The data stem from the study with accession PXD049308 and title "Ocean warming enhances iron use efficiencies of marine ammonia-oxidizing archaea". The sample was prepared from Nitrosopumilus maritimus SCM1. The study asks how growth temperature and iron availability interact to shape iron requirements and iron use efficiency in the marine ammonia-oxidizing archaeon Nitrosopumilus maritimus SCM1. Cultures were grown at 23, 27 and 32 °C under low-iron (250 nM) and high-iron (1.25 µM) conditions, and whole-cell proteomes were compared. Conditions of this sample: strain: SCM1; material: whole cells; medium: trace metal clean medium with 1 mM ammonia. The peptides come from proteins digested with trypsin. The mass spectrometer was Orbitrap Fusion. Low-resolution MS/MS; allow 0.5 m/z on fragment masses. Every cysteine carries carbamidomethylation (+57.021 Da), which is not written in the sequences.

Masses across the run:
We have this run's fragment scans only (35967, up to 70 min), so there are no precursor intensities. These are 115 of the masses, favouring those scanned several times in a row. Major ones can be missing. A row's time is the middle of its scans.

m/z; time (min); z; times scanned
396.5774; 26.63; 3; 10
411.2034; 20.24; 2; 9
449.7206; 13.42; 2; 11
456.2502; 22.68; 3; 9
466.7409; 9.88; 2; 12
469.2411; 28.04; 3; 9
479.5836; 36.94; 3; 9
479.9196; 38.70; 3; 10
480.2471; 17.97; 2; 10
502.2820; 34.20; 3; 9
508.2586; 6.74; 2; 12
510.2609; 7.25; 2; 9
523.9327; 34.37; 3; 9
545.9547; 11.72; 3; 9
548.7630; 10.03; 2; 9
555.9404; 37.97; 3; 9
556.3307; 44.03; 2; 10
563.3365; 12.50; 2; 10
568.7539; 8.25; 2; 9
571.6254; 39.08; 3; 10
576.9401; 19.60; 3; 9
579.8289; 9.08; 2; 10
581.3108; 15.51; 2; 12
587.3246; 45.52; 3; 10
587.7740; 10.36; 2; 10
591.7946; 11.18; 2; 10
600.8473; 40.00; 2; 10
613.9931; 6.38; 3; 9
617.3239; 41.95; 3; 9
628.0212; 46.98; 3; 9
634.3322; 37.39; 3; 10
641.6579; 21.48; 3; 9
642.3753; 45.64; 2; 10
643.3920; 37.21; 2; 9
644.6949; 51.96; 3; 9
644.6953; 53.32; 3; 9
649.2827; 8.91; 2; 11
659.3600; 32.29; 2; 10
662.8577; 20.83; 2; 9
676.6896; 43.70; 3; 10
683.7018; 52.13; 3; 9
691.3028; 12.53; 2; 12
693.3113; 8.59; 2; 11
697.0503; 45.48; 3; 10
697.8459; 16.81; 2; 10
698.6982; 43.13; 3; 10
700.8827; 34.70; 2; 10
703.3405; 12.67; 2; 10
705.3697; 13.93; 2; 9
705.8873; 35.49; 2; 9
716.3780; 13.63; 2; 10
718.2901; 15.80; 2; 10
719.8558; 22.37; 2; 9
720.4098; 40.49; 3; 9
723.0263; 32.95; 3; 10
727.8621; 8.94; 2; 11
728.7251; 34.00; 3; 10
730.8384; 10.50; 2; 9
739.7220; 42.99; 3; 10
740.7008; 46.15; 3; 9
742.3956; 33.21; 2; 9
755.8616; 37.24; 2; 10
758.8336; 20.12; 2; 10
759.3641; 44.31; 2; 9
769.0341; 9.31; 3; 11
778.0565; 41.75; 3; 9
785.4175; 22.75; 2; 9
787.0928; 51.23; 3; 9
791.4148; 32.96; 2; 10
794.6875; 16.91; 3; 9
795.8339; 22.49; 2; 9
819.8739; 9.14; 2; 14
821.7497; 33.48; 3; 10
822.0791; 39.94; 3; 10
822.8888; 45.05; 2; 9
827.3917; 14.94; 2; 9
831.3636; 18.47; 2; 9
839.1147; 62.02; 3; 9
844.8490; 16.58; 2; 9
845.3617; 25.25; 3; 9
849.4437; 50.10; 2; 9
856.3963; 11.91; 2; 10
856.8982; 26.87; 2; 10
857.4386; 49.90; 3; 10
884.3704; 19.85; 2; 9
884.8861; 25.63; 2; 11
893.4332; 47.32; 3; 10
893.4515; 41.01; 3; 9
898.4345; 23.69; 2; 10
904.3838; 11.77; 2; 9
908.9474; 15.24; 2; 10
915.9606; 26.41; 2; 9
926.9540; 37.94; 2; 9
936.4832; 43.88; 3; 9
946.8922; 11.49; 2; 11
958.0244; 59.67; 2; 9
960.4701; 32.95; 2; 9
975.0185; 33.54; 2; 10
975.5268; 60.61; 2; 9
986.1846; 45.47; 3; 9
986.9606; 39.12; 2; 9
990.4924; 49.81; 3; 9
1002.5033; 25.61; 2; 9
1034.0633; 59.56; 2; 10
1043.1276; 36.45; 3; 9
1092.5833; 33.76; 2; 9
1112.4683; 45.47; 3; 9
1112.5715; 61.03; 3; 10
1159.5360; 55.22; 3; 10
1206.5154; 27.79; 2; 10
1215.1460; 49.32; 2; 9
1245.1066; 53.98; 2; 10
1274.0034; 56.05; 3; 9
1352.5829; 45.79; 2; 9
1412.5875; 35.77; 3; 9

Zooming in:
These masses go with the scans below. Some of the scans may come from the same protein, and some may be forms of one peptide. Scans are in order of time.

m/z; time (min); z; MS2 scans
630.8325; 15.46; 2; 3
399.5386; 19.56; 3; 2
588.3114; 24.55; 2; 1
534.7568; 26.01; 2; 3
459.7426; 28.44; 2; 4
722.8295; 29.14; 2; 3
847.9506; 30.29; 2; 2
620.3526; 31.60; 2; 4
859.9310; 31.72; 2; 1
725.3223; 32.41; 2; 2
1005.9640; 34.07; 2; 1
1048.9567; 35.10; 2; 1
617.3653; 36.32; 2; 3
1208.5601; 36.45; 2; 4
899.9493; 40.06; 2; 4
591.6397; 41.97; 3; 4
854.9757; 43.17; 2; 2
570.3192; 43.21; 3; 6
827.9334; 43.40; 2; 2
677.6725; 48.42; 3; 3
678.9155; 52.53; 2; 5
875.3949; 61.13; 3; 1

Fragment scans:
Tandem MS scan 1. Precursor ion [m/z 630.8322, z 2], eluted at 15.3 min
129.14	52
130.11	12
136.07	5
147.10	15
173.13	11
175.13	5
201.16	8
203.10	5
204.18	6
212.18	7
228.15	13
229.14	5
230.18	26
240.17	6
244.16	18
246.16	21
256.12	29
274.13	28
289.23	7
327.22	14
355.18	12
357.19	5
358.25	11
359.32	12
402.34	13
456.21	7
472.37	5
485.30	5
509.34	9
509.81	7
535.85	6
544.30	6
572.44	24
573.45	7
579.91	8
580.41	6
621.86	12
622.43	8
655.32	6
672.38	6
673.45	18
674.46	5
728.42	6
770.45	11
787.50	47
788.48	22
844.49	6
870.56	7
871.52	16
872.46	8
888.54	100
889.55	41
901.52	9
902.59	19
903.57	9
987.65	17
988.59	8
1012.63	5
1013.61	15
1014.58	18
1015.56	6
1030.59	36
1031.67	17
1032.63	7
Interpretation: DGTVTNTGLLNR, high
From: Endonuclease GajA/Old nuclease/RecF-like AAA domain-containing protein (Nmar_1398, A9A3N2)
Peak labels:
b(2) 173.13
y(1) 175.13
a(3) 246.16
b(3)-H2O 256.12
b(3) 274.13
y(2) 289.23
b(4)-H2O 355.18
y(3) 402.34
b(5)-H2O 456.21
y(5) 572.44
prec-H2O^2+ 621.86
b(7)-NH3 672.38
y(6) 673.45
y(6) iso1 674.46
b(8)-H2O 728.42
y(7)-NH3 770.45
y(7) 787.50
y(7) iso1 788.48
y(8)-H2O 870.56
y(8)-NH3 871.52
y(8)-NH3 iso1 872.46
y(8) 888.54
y(8) iso1 889.55
y(9) 987.65
y(9) iso1 988.59

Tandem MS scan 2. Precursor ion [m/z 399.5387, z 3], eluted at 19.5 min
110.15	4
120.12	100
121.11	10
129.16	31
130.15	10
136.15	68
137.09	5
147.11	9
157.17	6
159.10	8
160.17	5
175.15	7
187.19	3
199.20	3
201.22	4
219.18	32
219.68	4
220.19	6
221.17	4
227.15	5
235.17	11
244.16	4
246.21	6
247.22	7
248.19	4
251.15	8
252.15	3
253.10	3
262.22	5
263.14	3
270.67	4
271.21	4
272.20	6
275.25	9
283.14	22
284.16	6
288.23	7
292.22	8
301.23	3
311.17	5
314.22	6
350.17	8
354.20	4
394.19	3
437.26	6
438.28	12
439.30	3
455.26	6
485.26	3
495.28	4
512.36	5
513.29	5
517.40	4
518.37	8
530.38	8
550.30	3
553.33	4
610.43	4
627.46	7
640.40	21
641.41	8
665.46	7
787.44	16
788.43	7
Interpretation: FVYFSDYKK, high
From: Endonuclease GajA/Old nuclease/RecF-like AAA domain-containing protein (Nmar_1398, A9A3N2)
Peak labels:
imm(F) 120.12
y(1)-H2O 129.16
imm(Y) 136.15
y(1) 147.11
a(2) 219.18
b(2) 247.22
y(2) 275.25
y(3) 438.28
y(3) iso1 439.30
y(4) 553.33
y(5) 640.40
y(5) iso1 641.41
y(6) 787.44
y(6) iso1 788.43

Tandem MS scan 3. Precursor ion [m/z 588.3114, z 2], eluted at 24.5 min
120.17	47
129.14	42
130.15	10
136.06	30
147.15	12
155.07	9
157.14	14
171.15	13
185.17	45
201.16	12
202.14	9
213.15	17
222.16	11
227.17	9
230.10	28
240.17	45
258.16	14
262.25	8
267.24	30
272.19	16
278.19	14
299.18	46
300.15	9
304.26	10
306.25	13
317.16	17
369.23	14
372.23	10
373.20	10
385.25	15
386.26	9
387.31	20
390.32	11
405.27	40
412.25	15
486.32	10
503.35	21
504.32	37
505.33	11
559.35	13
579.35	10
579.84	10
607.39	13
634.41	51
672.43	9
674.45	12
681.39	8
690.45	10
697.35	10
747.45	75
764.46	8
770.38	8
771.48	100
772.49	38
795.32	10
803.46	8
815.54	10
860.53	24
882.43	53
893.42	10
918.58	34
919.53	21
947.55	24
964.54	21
Interpretation: EKFPGLPEMK, high
From: Endonuclease GajA/Old nuclease/RecF-like AAA domain-containing protein (Nmar_1398, A9A3N2)
Peak labels:
imm(F) 120.17
y(1)-H2O 129.14
y(1) 147.15
a(2) 230.10
b(2)-H2O 240.17
b(2) 258.16
y(2) 278.19
b(3)-H2O 387.31
y(3)-NH3 390.32
b(3) 405.27
y(4)-H2O 486.32
y(4) 504.32
y(4) iso1 505.33
b(5) 559.35
prec-H2O^2+ 579.35
b(6) 672.43
y(6) 674.45
y(7) 771.48
y(7) iso1 772.49
y(8) 918.58
y(8) iso1 919.53

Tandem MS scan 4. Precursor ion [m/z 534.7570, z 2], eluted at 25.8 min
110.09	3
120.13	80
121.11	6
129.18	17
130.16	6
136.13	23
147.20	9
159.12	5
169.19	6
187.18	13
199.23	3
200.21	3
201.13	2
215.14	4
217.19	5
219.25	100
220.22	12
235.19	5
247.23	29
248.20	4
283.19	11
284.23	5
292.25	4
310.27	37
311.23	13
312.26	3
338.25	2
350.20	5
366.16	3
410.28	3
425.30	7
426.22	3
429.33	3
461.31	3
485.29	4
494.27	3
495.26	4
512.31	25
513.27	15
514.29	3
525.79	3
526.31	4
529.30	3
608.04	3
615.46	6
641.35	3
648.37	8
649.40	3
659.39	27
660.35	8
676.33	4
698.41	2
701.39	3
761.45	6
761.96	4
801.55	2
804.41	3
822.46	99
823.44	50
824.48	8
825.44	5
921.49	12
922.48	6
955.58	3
Against scan 2, the neutral mass is about 128.09 Da lighter. Shared peaks include scan 2's b(2) and y(1). Moved by the same mass: scan 2's y(3) to 310.27 (y(2) here), y(4) to 425.30 (y(3) here), y(5) to 512.31 (y(4) here), y(6) to 659.39 (y(5) here).
Interpretation: FVYFSDYK, high
From: Endonuclease GajA/Old nuclease/RecF-like AAA domain-containing protein (Nmar_1398, A9A3N2)
Peak labels:
y(1)-H2O 129.18
imm(Y) 136.13
y(1) 147.20
a(2) 219.25
b(2) 247.23
y(2)-H2O 292.25
y(2) 310.27
b(3) 410.28
y(3) 425.30
y(3) iso1 426.22
y(7)^2+ 461.31
y(4)-H2O 494.27
y(4)-NH3 495.26
y(4) 512.31
y(5)-H2O 641.35
y(5) 659.39
y(5) iso1 660.35
y(6)-H2O 804.41
y(6) 822.46
y(6) iso1 823.44
y(7) 921.49
b(7) 922.48

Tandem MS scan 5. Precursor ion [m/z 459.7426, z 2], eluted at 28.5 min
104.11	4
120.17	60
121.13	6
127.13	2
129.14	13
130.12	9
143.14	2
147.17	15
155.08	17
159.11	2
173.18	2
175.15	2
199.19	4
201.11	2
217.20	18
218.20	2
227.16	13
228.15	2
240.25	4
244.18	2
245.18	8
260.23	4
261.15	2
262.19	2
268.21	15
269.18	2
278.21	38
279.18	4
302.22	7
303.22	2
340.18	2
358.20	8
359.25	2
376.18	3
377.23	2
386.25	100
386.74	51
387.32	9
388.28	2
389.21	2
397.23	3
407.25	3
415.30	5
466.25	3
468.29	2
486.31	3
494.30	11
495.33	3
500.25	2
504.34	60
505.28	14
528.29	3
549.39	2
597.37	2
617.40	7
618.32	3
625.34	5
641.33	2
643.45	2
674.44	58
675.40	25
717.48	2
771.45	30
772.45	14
Compared with scan 3, this peptide measures about 257.14 Da lighter. Shared peaks include scan 3's y(1), y(2), y(4), y(6) and y(7). Shifted by that mass: that scan's b(5) to 302.22 (b(3) here), b(6) to 415.30 (b(4) here).
Interpretation: FPGLPEMK, high
From: Endonuclease GajA/Old nuclease/RecF-like AAA domain-containing protein (Nmar_1398, A9A3N2)
Peak labels:
imm(M) 104.11
y(1)-H2O 129.14
y(1) 147.17
a(2) 217.20
b(2)-H2O 227.16
b(2) 245.18
y(2)-H2O 260.23
y(2) 278.21
b(3) 302.22
y(7)^2+ 386.25
y(3)-H2O 389.21
b(4)-H2O 397.23
y(3) 407.25
b(4) 415.30
y(4)-H2O 486.31
b(5)-H2O 494.30
b(5)-H2O iso1 495.33
y(4) 504.34
y(4) iso1 505.28
y(5) 617.40
y(5) iso1 618.32
b(6) 641.33
y(6) 674.44
y(6) iso1 675.40
y(7) 771.45
b(7) 772.45

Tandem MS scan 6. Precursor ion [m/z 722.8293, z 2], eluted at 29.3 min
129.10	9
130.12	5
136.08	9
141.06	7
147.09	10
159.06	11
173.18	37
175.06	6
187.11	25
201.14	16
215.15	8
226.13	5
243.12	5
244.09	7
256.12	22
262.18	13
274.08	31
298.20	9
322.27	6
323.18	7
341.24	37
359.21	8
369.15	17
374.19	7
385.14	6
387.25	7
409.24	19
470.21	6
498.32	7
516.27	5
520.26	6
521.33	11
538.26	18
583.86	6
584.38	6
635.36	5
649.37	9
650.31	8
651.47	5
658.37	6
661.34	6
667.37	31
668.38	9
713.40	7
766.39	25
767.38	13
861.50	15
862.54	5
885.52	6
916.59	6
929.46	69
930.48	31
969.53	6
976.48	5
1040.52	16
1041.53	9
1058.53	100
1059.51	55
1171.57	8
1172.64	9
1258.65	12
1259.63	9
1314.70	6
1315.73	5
Interpretation: ADSIEYVEEFDK, high
From: Endonuclease GajA/Old nuclease/RecF-like AAA domain-containing protein (Nmar_1398, A9A3N2)
Peak labels:
y(1)-H2O 129.10
imm(Y) 136.08
y(1) 147.09
a(2) 159.06
b(2) 187.11
y(2)-H2O 244.09
b(3)-H2O 256.12
y(2) 262.18
b(3) 274.08
a(4) 359.21
b(4)-H2O 369.15
b(4) 387.25
y(3) 409.24
b(5)-H2O 498.32
b(5) 516.27
y(4)-H2O 520.26
y(4) 538.26
y(5)-H2O 649.37
b(6)-H2O 661.34
y(5) 667.37
y(5) iso1 668.38
y(6) 766.39
y(6) iso1 767.38
y(7) 929.46
y(7) iso1 930.48
y(8)-H2O 1040.52
y(8)-H2O iso1 1041.53
y(8) 1058.53
y(8) iso1 1059.51
y(9) 1171.57
y(10) 1258.65
y(10) iso1 1259.63

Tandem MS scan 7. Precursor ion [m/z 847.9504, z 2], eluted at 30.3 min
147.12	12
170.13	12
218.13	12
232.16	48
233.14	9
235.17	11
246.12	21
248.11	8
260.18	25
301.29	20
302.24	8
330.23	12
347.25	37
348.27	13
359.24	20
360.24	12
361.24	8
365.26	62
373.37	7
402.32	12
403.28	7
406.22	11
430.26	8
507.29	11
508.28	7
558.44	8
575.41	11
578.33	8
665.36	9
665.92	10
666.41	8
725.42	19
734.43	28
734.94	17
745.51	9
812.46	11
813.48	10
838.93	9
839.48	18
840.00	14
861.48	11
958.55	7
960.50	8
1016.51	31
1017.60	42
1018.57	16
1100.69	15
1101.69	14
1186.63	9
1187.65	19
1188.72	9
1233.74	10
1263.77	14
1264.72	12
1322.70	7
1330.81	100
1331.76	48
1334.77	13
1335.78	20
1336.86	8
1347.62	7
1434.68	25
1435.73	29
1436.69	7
Interpretation: NLHPTQQMGISDLLK, high
From: Endonuclease GajA/Old nuclease/RecF-like AAA domain-containing protein (Nmar_1398, A9A3N2)
Peak labels:
y(1) 147.12
y(2) 260.18
b(3)-H2O 347.25
b(3) 365.26
y(3) 373.37
y(5)-NH3 558.44
y(5) 575.41
y(12)^2+ 665.92
y(13)^2+ 734.43
y(7) 745.51
prec-H2O^2+ 838.93
y(11) 1233.74
b(12) 1322.70
y(12) 1330.81
y(12) iso1 1331.76
b(13) 1435.73
b(13) iso1 1436.69

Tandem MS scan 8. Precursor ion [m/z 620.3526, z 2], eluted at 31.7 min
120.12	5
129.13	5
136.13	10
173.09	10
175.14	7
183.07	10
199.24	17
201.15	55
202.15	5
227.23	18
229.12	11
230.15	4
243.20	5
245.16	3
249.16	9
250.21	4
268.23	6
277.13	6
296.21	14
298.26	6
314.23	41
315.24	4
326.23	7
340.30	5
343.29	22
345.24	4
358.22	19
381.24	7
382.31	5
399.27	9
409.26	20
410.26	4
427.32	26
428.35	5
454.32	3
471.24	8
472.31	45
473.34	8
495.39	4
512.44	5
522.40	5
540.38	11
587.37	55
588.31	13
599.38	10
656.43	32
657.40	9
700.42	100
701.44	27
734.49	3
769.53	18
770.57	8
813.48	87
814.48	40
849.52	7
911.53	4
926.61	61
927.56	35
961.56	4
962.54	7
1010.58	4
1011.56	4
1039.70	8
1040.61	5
Interpretation: EAILLLDEPAR, high
From: Endonuclease GajA/Old nuclease/RecF-like AAA domain-containing protein (Nmar_1398, A9A3N2)
Peak labels:
a(2) 173.09
y(1) 175.14
b(2)-H2O 183.07
b(2) 201.15
y(2)-NH3 229.12
b(3)-H2O 296.21
b(3) 314.23
y(3)-NH3 326.23
y(3) 343.29
a(4) 399.27
b(4)-H2O 409.26
b(4) 427.32
b(4) iso1 428.35
y(4)-H2O 454.32
y(4) 472.31
y(4) iso1 473.34
a(5) 512.44
b(5)-H2O 522.40
b(5) 540.38
y(5) 587.37
y(5) iso1 588.31
y(6) 700.42
y(6) iso1 701.44
y(7) 813.48
y(7) iso1 814.48
y(8) 926.61
y(8) iso1 927.56
y(9) 1039.70
y(9) iso1 1040.61

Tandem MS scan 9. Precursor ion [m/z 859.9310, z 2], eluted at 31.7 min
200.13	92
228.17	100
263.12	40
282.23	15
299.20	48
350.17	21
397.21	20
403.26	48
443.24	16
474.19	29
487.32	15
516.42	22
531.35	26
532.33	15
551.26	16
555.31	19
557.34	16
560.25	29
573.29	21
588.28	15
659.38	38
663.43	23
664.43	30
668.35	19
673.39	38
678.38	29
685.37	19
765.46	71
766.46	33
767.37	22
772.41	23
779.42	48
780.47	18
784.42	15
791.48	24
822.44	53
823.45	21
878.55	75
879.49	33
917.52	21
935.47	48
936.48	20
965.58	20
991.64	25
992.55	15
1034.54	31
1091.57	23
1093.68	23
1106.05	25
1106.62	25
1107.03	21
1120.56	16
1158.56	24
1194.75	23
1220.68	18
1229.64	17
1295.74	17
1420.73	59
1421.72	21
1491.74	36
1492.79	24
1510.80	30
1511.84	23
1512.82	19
Interpretation: NLAGSNQVLYATHSPF, high
From: Endonuclease GajA/Old nuclease/RecF-like AAA domain-containing protein (Nmar_1398, A9A3N2)
Peak labels:
a(2) 200.13
b(2) 228.17
y(2) 263.12
b(3)-NH3 282.23
b(3) 299.20
y(3) 350.17
b(5) 443.24
y(4) 487.32
b(6) 557.34
y(5) 588.28
y(6) 659.38
b(7)-NH3 668.35
b(7) 685.37
b(8) 784.42
y(7) 822.44
y(7) iso1 823.45
y(8)-H2O 917.52
y(8) 935.47
y(8) iso1 936.48
y(9) 1034.54
y(13) 1420.73
y(13) iso1 1421.72
y(14) 1491.74
y(14) iso1 1492.79

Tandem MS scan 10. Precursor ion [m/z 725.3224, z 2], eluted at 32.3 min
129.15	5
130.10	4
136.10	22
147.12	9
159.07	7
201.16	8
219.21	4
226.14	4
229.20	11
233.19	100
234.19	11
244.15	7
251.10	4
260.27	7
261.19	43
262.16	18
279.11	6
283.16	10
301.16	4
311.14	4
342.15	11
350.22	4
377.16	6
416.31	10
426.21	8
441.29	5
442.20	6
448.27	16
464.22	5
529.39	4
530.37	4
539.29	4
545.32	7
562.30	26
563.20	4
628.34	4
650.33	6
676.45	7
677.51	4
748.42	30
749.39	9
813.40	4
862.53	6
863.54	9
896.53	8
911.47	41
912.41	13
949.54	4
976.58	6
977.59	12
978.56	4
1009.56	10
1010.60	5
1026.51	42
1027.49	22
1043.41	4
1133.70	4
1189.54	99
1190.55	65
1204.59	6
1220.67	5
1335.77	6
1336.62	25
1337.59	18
Interpretation: IFYDYWNADDK, high
From: Endonuclease GajA/Old nuclease/RecF-like AAA domain-containing protein (Nmar_1398, A9A3N2)
Peak labels:
y(1)-H2O 129.15
imm(Y) 136.10
y(1) 147.12
imm(W) 159.07
a(2) 233.19
b(2) 261.19
y(2) 262.16
y(3) 377.16
y(4) 448.27
b(4) 539.29
y(5)-NH3 545.32
y(5) 562.30
y(5) iso1 563.20
y(6) 748.42
y(6) iso1 749.39
y(7) 911.47
y(7) iso1 912.41
y(8) 1026.51
y(8) iso1 1027.49
y(9) 1189.54
y(9) iso1 1190.55
y(10) 1336.62
y(10) iso1 1337.59

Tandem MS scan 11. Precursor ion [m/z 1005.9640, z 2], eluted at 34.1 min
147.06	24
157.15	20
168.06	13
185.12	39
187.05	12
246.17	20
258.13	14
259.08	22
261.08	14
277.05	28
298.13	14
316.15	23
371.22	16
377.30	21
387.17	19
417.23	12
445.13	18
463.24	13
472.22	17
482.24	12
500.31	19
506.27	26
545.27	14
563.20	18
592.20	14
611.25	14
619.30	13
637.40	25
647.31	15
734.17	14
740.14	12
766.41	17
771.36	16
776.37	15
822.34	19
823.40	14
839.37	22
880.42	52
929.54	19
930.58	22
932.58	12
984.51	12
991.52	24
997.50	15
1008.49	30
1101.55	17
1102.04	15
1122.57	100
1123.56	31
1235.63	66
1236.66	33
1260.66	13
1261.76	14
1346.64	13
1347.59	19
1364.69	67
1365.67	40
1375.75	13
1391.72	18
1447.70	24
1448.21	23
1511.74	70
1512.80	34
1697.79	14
Interpretation: LAEGEFELNQNEMEMVK, high
From: Endonuclease GajA/Old nuclease/RecF-like AAA domain-containing protein (Nmar_1398, A9A3N2)
Peak labels:
y(1) 147.06
a(2) 157.15
b(2) 185.12
y(2) 246.17
b(4) 371.22
y(3) 377.30
a(5) 472.22
b(5)-H2O 482.24
b(5) 500.31
y(4) 506.27
y(5)-H2O or a(6) 619.30
y(5) 637.40
b(6) 647.31
y(6) 766.41
b(7) 776.37
y(7) 880.42
y(8)-NH3 991.52
y(8) 1008.49
y(9) 1122.57
y(9) iso1 1123.56
y(10) 1235.63
y(10) iso1 1236.66
y(11)-H2O or a(12) 1346.64
y(11) 1364.69
y(11) iso1 1365.67
y(12) 1511.74
y(12) iso1 1512.80
y(14) 1697.79

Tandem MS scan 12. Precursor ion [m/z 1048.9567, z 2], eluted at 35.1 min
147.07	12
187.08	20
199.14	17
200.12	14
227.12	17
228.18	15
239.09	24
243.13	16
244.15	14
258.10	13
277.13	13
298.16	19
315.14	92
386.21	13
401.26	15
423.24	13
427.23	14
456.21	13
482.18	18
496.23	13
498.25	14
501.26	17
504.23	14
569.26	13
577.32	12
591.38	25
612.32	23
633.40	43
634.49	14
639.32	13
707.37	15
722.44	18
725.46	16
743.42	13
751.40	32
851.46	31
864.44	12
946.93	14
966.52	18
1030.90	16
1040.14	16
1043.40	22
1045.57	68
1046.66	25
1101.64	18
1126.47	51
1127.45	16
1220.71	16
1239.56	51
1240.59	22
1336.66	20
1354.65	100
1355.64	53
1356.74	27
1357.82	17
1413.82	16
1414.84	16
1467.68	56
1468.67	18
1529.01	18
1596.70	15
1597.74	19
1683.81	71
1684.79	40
Interpretation: GEQVSELDLCDEMSDELK, high
From: Endonuclease GajA/Old nuclease/RecF-like AAA domain-containing protein (Nmar_1398, A9A3N2)
Peak labels:
y(1) 147.07
b(2) 187.08
b(3)-NH3 298.16
b(3) 315.14
a(4) 386.21
b(5) 501.26
y(4) 504.23
y(5) 591.38
b(6)-H2O 612.32
y(6) 722.44
b(7)-H2O 725.46
b(7) 743.42
y(7) 851.46
y(8) 966.52
prec-H2O^2+ 1040.14
y(9) 1126.47
y(9) iso1 1127.45
y(10) 1239.56
y(10) iso1 1240.59
y(11)-H2O 1336.66
y(11) 1354.65
y(11) iso1 1355.64
y(12) 1467.68
y(12) iso1 1468.67
y(13) 1596.70
y(13) iso1 1597.74
y(14) 1683.81
y(14) iso1 1684.79

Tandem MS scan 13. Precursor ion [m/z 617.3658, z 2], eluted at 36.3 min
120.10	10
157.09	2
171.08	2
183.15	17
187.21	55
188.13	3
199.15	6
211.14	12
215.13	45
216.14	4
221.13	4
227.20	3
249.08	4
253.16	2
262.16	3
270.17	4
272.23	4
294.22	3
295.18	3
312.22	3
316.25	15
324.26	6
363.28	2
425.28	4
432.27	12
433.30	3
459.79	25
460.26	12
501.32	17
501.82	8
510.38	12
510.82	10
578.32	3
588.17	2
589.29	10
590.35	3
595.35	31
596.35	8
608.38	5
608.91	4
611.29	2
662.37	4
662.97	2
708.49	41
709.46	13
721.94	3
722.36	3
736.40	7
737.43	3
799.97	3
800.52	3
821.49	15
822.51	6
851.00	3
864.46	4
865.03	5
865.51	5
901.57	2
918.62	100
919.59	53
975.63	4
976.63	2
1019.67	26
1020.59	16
Interpretation: TLTPILYGLSR, high
From: Endonuclease GajA/Old nuclease/RecF-like AAA domain-containing protein (Nmar_1398, A9A3N2)
Peak labels:
y(1)-H2O 157.09
a(2) 187.21
b(2) 215.13
y(2) 262.16
b(3) 316.25
y(4) 432.27
y(4) iso1 433.30
y(8)^2+ 459.79
y(9)-H2O^2+ 501.32
y(9)^2+ 510.38
y(5)-NH3 578.32
y(5) 595.35
y(5) iso1 596.35
prec-H2O^2+ 608.38
y(6) 708.49
y(6) iso1 709.46
y(7) 821.49
y(7) iso1 822.51
y(8)-NH3 901.57
y(8) 918.62
y(8) iso1 919.59
y(9) 1019.67
y(9) iso1 1020.59

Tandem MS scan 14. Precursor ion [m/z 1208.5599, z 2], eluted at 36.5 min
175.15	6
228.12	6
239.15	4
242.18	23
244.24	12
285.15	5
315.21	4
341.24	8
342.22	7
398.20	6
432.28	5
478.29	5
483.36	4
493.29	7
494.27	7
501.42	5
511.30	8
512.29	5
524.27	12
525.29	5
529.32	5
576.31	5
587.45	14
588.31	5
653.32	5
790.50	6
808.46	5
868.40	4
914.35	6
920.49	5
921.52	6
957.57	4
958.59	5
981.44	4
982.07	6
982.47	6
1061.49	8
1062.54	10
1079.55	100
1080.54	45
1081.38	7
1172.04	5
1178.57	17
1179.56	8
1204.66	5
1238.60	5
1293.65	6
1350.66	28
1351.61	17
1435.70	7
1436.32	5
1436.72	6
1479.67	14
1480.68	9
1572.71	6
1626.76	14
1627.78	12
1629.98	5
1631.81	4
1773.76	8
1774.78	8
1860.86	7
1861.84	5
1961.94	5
Interpretation: IQVNTSFFEGDVPNSQESFDR, high
From: Endonuclease GajA/Old nuclease/RecF-like AAA domain-containing protein (Nmar_1398, A9A3N2)
Peak labels:
y(1) 175.15
b(2) 242.18
b(3) 341.24
y(4) 524.27
y(4) iso1 525.29
y(5) 653.32
b(7) 790.50
y(7) 868.40
b(8)-NH3 920.49
y(17)^2+ 981.44
y(8) 982.47
y(9)-H2O 1061.49
y(9)-NH3 1062.54
y(9) 1079.55
y(9) iso1 1080.54
y(10) 1178.57
y(10) iso1 1179.56
b(11) 1238.60
y(11) 1293.65
y(12) 1350.66
y(12) iso1 1351.61
y(13) 1479.67
y(13) iso1 1480.68
y(14) 1626.76
y(14) iso1 1627.78
y(15) 1773.76
y(15) iso1 1774.78
y(16) 1860.86
y(16) iso1 1861.84

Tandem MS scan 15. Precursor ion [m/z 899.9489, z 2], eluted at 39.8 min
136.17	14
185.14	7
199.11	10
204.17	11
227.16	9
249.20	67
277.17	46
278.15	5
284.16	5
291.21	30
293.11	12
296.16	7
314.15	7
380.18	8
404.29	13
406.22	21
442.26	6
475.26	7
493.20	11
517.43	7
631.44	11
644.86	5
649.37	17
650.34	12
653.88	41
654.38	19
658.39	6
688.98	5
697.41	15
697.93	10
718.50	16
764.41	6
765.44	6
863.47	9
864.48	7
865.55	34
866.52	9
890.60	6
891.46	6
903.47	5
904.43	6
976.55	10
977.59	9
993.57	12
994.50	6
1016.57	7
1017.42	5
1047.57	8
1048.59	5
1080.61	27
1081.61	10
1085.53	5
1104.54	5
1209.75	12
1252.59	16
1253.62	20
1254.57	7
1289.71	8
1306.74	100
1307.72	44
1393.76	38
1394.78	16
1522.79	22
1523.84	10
Interpretation: IYESPESQFSNLLSGK, high
From: Endonuclease GajA/Old nuclease/RecF-like AAA domain-containing protein (Nmar_1398, A9A3N2)
Peak labels:
imm(Y) 136.17
y(2) 204.17
a(2) 249.20
b(2) 277.17
y(3) 291.21
y(4) 404.29
b(3) 406.22
b(4)-H2O 475.26
b(4) 493.20
y(5) 517.43
y(6) 631.44
y(12)-H2O^2+ 644.86
y(12)^2+ 653.88
y(13)^2+ 697.41
y(7) 718.50
y(8) 865.55
y(8) iso1 866.52
y(9)-NH3 976.55
y(9) 993.57
y(9) iso1 994.50
y(10) 1080.61
y(11) 1209.75
y(12)-NH3 1289.71
y(12) 1306.74
y(12) iso1 1307.72
y(13) 1393.76
y(13) iso1 1394.78
y(14) 1522.79
y(14) iso1 1523.84

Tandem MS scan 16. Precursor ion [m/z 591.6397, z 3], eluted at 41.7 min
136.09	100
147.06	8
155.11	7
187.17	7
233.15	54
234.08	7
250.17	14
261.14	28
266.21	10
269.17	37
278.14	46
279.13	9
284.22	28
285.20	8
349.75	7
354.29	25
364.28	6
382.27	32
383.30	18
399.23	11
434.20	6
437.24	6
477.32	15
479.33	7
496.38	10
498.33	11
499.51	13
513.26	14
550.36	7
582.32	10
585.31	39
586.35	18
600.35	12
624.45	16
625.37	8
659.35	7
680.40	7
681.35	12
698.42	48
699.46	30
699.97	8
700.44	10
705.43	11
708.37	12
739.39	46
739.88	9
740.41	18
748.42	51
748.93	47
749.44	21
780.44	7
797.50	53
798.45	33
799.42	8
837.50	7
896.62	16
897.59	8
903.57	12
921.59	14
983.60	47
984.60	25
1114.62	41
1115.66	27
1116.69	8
Interpretation: YNPGNIMSVVISDVHK, high
From: Endonuclease GajA/Old nuclease/RecF-like AAA domain-containing protein (Nmar_1398, A9A3N2)
Peak labels:
imm(Y) 136.09
y(1) 147.06
a(2) 250.17
b(2)-NH3 261.14
y(2)-H2O 266.21
b(2) 278.14
y(2) 284.22
y(6)^2+ 349.75
y(3) 383.30
y(7)^2+ 399.23
y(4) 498.33
y(14)^3+ 499.51
y(5) 585.31
y(5) iso1 586.35
b(6) 659.35
y(6)-H2O 680.40
y(6)-NH3 681.35
y(6) 698.42
y(13)^2+ 699.97
y(14)^2+ 748.42
y(7)-NH3 780.44
y(7) 797.50
y(7) iso1 798.45
y(8) 896.62
y(8) iso1 897.59
y(9) 983.60
y(9) iso1 984.60
y(10) 1114.62
y(10) iso1 1115.66

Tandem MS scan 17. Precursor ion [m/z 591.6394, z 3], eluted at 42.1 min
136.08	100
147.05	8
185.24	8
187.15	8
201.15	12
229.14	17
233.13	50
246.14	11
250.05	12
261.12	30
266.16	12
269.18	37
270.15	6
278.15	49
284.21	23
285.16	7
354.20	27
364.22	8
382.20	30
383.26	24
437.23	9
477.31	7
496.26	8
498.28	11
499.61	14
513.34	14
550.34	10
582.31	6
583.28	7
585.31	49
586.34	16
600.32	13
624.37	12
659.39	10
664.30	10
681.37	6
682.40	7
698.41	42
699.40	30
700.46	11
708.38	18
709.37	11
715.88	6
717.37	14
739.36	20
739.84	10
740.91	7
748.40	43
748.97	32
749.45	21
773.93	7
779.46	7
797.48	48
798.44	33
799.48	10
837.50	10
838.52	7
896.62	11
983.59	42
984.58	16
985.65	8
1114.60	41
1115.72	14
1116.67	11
Same precursor as scan 16 and at about the same time. Recurring here: scan 16's y(5), y(6), y(7), y(8), y(9), y(10), y(14)^2+ and y(14)^3+.
Interpretation: YNPGNIMSVVISDVHK, high
From: Endonuclease GajA/Old nuclease/RecF-like AAA domain-containing protein (Nmar_1398, A9A3N2)
Peak labels:
imm(Y) 136.08
y(1) 147.05
a(2) or y(4)^2+ 250.05
b(2)-NH3 261.12
y(2)-H2O 266.16
b(2) 278.15
y(2) 284.21
y(3) 383.26
y(4) 498.28
y(14)^3+ 499.61
y(5) 585.31
y(5) iso1 586.34
b(6) 659.39
y(6)-NH3 681.37
y(6) 698.41
y(14)^2+ 748.40
y(7)-H2O 779.46
y(7) 797.48
y(8) 896.62
y(9) 983.59
y(9) iso1 984.58
y(10) 1114.60
y(10) iso1 1115.72

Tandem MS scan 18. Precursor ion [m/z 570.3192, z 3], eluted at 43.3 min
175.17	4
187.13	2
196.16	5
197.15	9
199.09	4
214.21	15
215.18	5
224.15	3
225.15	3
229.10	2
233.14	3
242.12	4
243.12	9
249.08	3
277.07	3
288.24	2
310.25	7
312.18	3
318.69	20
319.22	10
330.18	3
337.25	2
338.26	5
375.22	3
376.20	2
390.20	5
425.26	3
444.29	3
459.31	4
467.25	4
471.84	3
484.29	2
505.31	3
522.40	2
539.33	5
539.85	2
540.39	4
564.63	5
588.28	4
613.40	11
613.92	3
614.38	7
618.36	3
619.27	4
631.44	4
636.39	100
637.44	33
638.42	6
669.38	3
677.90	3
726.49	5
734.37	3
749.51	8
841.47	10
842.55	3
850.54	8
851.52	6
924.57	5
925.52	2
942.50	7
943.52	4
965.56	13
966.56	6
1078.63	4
Interpretation: QIIEFLDTIPNHLR, high
From: Endonuclease GajA/Old nuclease/RecF-like AAA domain-containing protein (Nmar_1398, A9A3N2)
Peak labels:
y(1) 175.17
a(2) 214.21
b(2)-H2O 224.15
b(2) 242.12
y(2) 288.24
y(5)^2+ 318.69
b(3)-H2O 337.25
b(3)-NH3 338.26
y(3) 425.26
b(4)-NH3 467.25
b(4) 484.29
y(4) 539.33
y(9)^2+ 539.85
y(10)^2+ or b(5)-H2O 613.40
y(5)-H2O 618.36
b(5) 631.44
y(5) 636.39
y(5) iso1 637.44
y(11)^2+ 677.90
b(6)-H2O 726.49
y(6) 749.51
b(7)-H2O 841.47
b(7)-H2O iso1 842.55
y(7) 850.54
y(7) iso1 851.52
b(8)-H2O 942.50
y(8) 965.56
y(8) iso1 966.56
y(9) 1078.63

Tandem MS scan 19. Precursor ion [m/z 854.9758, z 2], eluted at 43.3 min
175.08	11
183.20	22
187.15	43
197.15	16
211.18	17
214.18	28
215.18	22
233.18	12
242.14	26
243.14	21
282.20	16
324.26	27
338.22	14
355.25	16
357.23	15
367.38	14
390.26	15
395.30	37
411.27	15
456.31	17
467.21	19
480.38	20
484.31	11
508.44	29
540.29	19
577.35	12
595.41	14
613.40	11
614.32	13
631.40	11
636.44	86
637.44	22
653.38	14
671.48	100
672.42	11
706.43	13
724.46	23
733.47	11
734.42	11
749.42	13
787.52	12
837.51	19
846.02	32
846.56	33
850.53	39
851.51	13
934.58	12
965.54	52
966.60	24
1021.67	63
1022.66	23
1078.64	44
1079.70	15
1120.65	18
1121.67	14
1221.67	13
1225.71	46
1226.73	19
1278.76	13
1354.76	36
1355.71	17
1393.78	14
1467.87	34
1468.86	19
The same neutral mass as scan 18, at another charge and at about the same time. Shared peaks include that scan's b(4), b(5), y(1), y(5), y(6), y(7), y(8) and y(9).
Interpretation: QIIEFLDTIPNHLR, high
From: Endonuclease GajA/Old nuclease/RecF-like AAA domain-containing protein (Nmar_1398, A9A3N2)
Peak labels:
y(1) 175.08
a(2) 214.18
b(2) 242.14
b(3)-NH3 338.22
b(3) 355.25
a(4) 456.31
b(4)-NH3 467.21
b(4) 484.31
b(5)-H2O 613.40
b(5)-NH3 614.32
b(5) 631.40
y(5) 636.44
y(5) iso1 637.44
y(12)^2+ 734.42
y(6) 749.42
prec-H2O^2+ 846.02
y(7) 850.53
y(7) iso1 851.51
y(8) 965.54
y(8) iso1 966.60
y(9) 1078.64
y(9) iso1 1079.70
y(10) 1225.71
y(10) iso1 1226.73
y(11) 1354.76
y(11) iso1 1355.71
a(12) 1393.78
y(12) 1467.87
y(12) iso1 1468.86

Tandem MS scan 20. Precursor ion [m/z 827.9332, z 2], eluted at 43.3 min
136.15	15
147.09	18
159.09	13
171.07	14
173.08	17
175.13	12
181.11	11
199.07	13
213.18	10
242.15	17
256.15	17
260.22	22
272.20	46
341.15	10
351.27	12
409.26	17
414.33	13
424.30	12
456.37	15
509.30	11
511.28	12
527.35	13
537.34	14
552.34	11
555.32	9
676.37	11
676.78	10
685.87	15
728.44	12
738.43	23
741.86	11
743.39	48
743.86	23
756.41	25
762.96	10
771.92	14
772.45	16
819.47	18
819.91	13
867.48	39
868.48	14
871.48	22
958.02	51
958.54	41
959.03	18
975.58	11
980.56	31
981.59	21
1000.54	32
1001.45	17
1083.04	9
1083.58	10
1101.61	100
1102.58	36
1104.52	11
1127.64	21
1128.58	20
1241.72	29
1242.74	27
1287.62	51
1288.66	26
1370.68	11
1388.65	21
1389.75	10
Interpretation: TALQNFIESELHPR, high
From: Endonuclease GajA/Old nuclease/RecF-like AAA domain-containing protein (Nmar_1398, A9A3N2)
Peak labels:
b(2) 173.08
y(1) 175.13
y(2) 272.20
y(3) 409.26
b(4) 414.33
b(5)-NH3 511.28
y(6) 738.43
y(12)^2+ 741.86
y(7) 867.48
y(7) iso1 868.48
y(8) 980.56
y(8) iso1 981.59
y(9) 1127.64
y(10) 1241.72
y(10) iso1 1242.74

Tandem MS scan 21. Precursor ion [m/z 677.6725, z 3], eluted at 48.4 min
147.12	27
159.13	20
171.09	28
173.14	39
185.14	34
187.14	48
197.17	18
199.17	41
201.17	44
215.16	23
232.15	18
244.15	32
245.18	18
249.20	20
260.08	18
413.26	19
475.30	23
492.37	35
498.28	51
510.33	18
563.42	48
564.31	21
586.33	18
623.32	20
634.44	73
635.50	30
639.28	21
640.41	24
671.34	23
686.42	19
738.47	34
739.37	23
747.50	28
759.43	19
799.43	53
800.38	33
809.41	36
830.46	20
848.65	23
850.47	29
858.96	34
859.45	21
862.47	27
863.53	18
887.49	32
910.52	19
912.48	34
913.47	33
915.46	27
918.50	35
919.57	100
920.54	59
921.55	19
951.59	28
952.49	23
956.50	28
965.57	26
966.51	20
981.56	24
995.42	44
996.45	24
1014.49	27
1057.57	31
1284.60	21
Interpretation: CIHDSGEITVGDLAAFIGR, high
From: Endonuclease GajA/Old nuclease/RecF-like AAA domain-containing protein (Nmar_1398, A9A3N2)
Peak labels:
y(3)^2+ 173.14
y(2)-NH3 215.16
y(2) 232.15
y(4)-NH3 475.30
y(4) 492.37
b(9)-H2O^2+ or a(4) 498.28
y(5) 563.42
y(5) iso1 564.31
y(6) 634.44
y(6) iso1 635.50
y(7) 747.50
b(7) 799.43
b(7) iso1 800.38
y(8) 862.47
y(8) iso1 863.53
b(8) 912.48
y(9) 919.57
y(9) iso1 920.54
b(12) 1284.60

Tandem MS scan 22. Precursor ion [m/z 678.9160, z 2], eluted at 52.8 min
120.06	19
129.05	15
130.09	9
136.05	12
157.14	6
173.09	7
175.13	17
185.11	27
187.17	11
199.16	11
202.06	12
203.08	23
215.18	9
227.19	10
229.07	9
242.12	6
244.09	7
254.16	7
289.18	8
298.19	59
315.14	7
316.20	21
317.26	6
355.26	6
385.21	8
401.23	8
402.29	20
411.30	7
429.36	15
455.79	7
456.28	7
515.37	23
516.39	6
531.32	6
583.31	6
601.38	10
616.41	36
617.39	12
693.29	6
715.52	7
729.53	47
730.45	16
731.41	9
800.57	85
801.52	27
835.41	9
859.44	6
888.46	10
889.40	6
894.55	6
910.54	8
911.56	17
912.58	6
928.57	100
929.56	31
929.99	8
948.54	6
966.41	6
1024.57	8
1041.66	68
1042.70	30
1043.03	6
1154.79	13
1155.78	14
Interpretation: TTILQALTLLNR, high
From: Endonuclease GajA/Old nuclease/RecF-like AAA domain-containing protein (Nmar_1398, A9A3N2)
Peak labels:
y(1)-H2O 157.14
y(1) or a(2) 175.13
b(2)-H2O 185.11
b(2) 203.08
y(2) 289.18
b(3)-H2O 298.19
b(3) 316.20
y(3)-NH3 385.21
a(4) or y(7)^2+ 401.23
y(3) 402.29
b(4)-H2O 411.30
b(4) 429.36
y(8)-H2O^2+ 455.79
y(4) 515.37
y(4) iso1 516.39
y(5) 616.41
y(5) iso1 617.39
y(6) 729.53
y(6) iso1 730.45
y(7) 800.57
y(7) iso1 801.52
y(8)-H2O 910.54
y(8)-NH3 911.56
y(8)-NH3 iso1 912.58
y(8) 928.57
y(8) iso1 929.56
y(9)-NH3 1024.57
y(9) 1041.66
y(9) iso1 1042.70
y(10) 1154.79

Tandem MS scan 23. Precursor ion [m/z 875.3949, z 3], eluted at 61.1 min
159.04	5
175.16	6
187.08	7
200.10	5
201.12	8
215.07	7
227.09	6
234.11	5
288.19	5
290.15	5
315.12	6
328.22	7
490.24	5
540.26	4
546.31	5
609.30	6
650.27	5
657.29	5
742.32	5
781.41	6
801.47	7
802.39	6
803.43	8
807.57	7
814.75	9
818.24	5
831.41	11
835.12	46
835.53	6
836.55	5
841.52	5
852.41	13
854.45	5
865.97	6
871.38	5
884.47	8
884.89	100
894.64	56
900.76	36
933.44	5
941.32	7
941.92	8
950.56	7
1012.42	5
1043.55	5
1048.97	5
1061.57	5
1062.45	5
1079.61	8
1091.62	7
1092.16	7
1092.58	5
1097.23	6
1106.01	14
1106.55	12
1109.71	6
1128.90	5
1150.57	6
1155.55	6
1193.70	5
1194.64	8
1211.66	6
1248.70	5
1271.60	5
Interpretation: GEQVSELDLCDEMSDELKEEIR, fairly high
From: Endonuclease GajA/Old nuclease/RecF-like AAA domain-containing protein (Nmar_1398, A9A3N2)
Peak labels:
a(2) 159.04
y(1) 175.16
b(2) 187.08
y(2) 288.19
b(3) 315.12
y(4) 546.31
y(15)^2+ 941.32
y(18)^2+ 1106.01
y(19)^2+ 1155.55

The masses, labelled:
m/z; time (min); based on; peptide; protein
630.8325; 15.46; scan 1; DGTVTNTGLLNR; Endonuclease GajA/Old nuclease/RecF-like AAA domain-containing protein (A9A3N2)
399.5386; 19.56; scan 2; FVYFSDYKK; Endonuclease GajA/Old nuclease/RecF-like AAA domain-containing protein (A9A3N2)
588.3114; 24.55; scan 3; EKFPGLPEMK; Endonuclease GajA/Old nuclease/RecF-like AAA domain-containing protein (A9A3N2)
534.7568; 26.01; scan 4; FVYFSDYK; Endonuclease GajA/Old nuclease/RecF-like AAA domain-containing protein (A9A3N2)
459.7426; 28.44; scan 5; FPGLPEMK; Endonuclease GajA/Old nuclease/RecF-like AAA domain-containing protein (A9A3N2)
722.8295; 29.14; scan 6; ADSIEYVEEFDK; Endonuclease GajA/Old nuclease/RecF-like AAA domain-containing protein (A9A3N2)
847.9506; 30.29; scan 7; NLHPTQQMGISDLLK; Endonuclease GajA/Old nuclease/RecF-like AAA domain-containing protein (A9A3N2)
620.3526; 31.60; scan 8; EAILLLDEPAR; Endonuclease GajA/Old nuclease/RecF-like AAA domain-containing protein (A9A3N2)
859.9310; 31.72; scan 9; NLAGSNQVLYATHSPF; Endonuclease GajA/Old nuclease/RecF-like AAA domain-containing protein (A9A3N2)
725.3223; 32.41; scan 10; IFYDYWNADDK; Endonuclease GajA/Old nuclease/RecF-like AAA domain-containing protein (A9A3N2)
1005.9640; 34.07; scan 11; LAEGEFELNQNEMEMVK; Endonuclease GajA/Old nuclease/RecF-like AAA domain-containing protein (A9A3N2)
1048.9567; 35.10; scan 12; GEQVSELDLCDEMSDELK; Endonuclease GajA/Old nuclease/RecF-like AAA domain-containing protein (A9A3N2)
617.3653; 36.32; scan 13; TLTPILYGLSR; Endonuclease GajA/Old nuclease/RecF-like AAA domain-containing protein (A9A3N2)
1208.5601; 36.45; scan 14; IQVNTSFFEGDVPNSQESFDR; Endonuclease GajA/Old nuclease/RecF-like AAA domain-containing protein (A9A3N2)
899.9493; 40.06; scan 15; IYESPESQFSNLLSGK; Endonuclease GajA/Old nuclease/RecF-like AAA domain-containing protein (A9A3N2)
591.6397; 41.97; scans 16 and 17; YNPGNIMSVVISDVHK; Endonuclease GajA/Old nuclease/RecF-like AAA domain-containing protein (A9A3N2)
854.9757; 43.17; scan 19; QIIEFLDTIPNHLR; Endonuclease GajA/Old nuclease/RecF-like AAA domain-containing protein (A9A3N2)
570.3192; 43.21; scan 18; QIIEFLDTIPNHLR; Endonuclease GajA/Old nuclease/RecF-like AAA domain-containing protein (A9A3N2)
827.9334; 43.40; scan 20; TALQNFIESELHPR; Endonuclease GajA/Old nuclease/RecF-like AAA domain-containing protein (A9A3N2)
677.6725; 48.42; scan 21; CIHDSGEITVGDLAAFIGR; Endonuclease GajA/Old nuclease/RecF-like AAA domain-containing protein (A9A3N2)
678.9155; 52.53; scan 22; TTILQALTLLNR; Endonuclease GajA/Old nuclease/RecF-like AAA domain-containing protein (A9A3N2)
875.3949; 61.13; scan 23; GEQVSELDLCDEMSDELKEEIR; Endonuclease GajA/Old nuclease/RecF-like AAA domain-containing protein (A9A3N2)

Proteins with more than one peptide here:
- Scans 1, 2, 3, 4, 5, 6, 7, 8, 9, 10, 11, 12, 13, 14, 15, 16, 17, 18, 19, 20, 21, 22 and 23: 21 peptides of Endonuclease GajA/Old nuclease/RecF-like AAA domain-containing protein (Nmar_1398, A9A3N2). These scans cover residues 13-31, 37-97, 136-170, 196-211, 215-237, 256-267, 325-352, 378-419 and 443-464 of its 697 residues.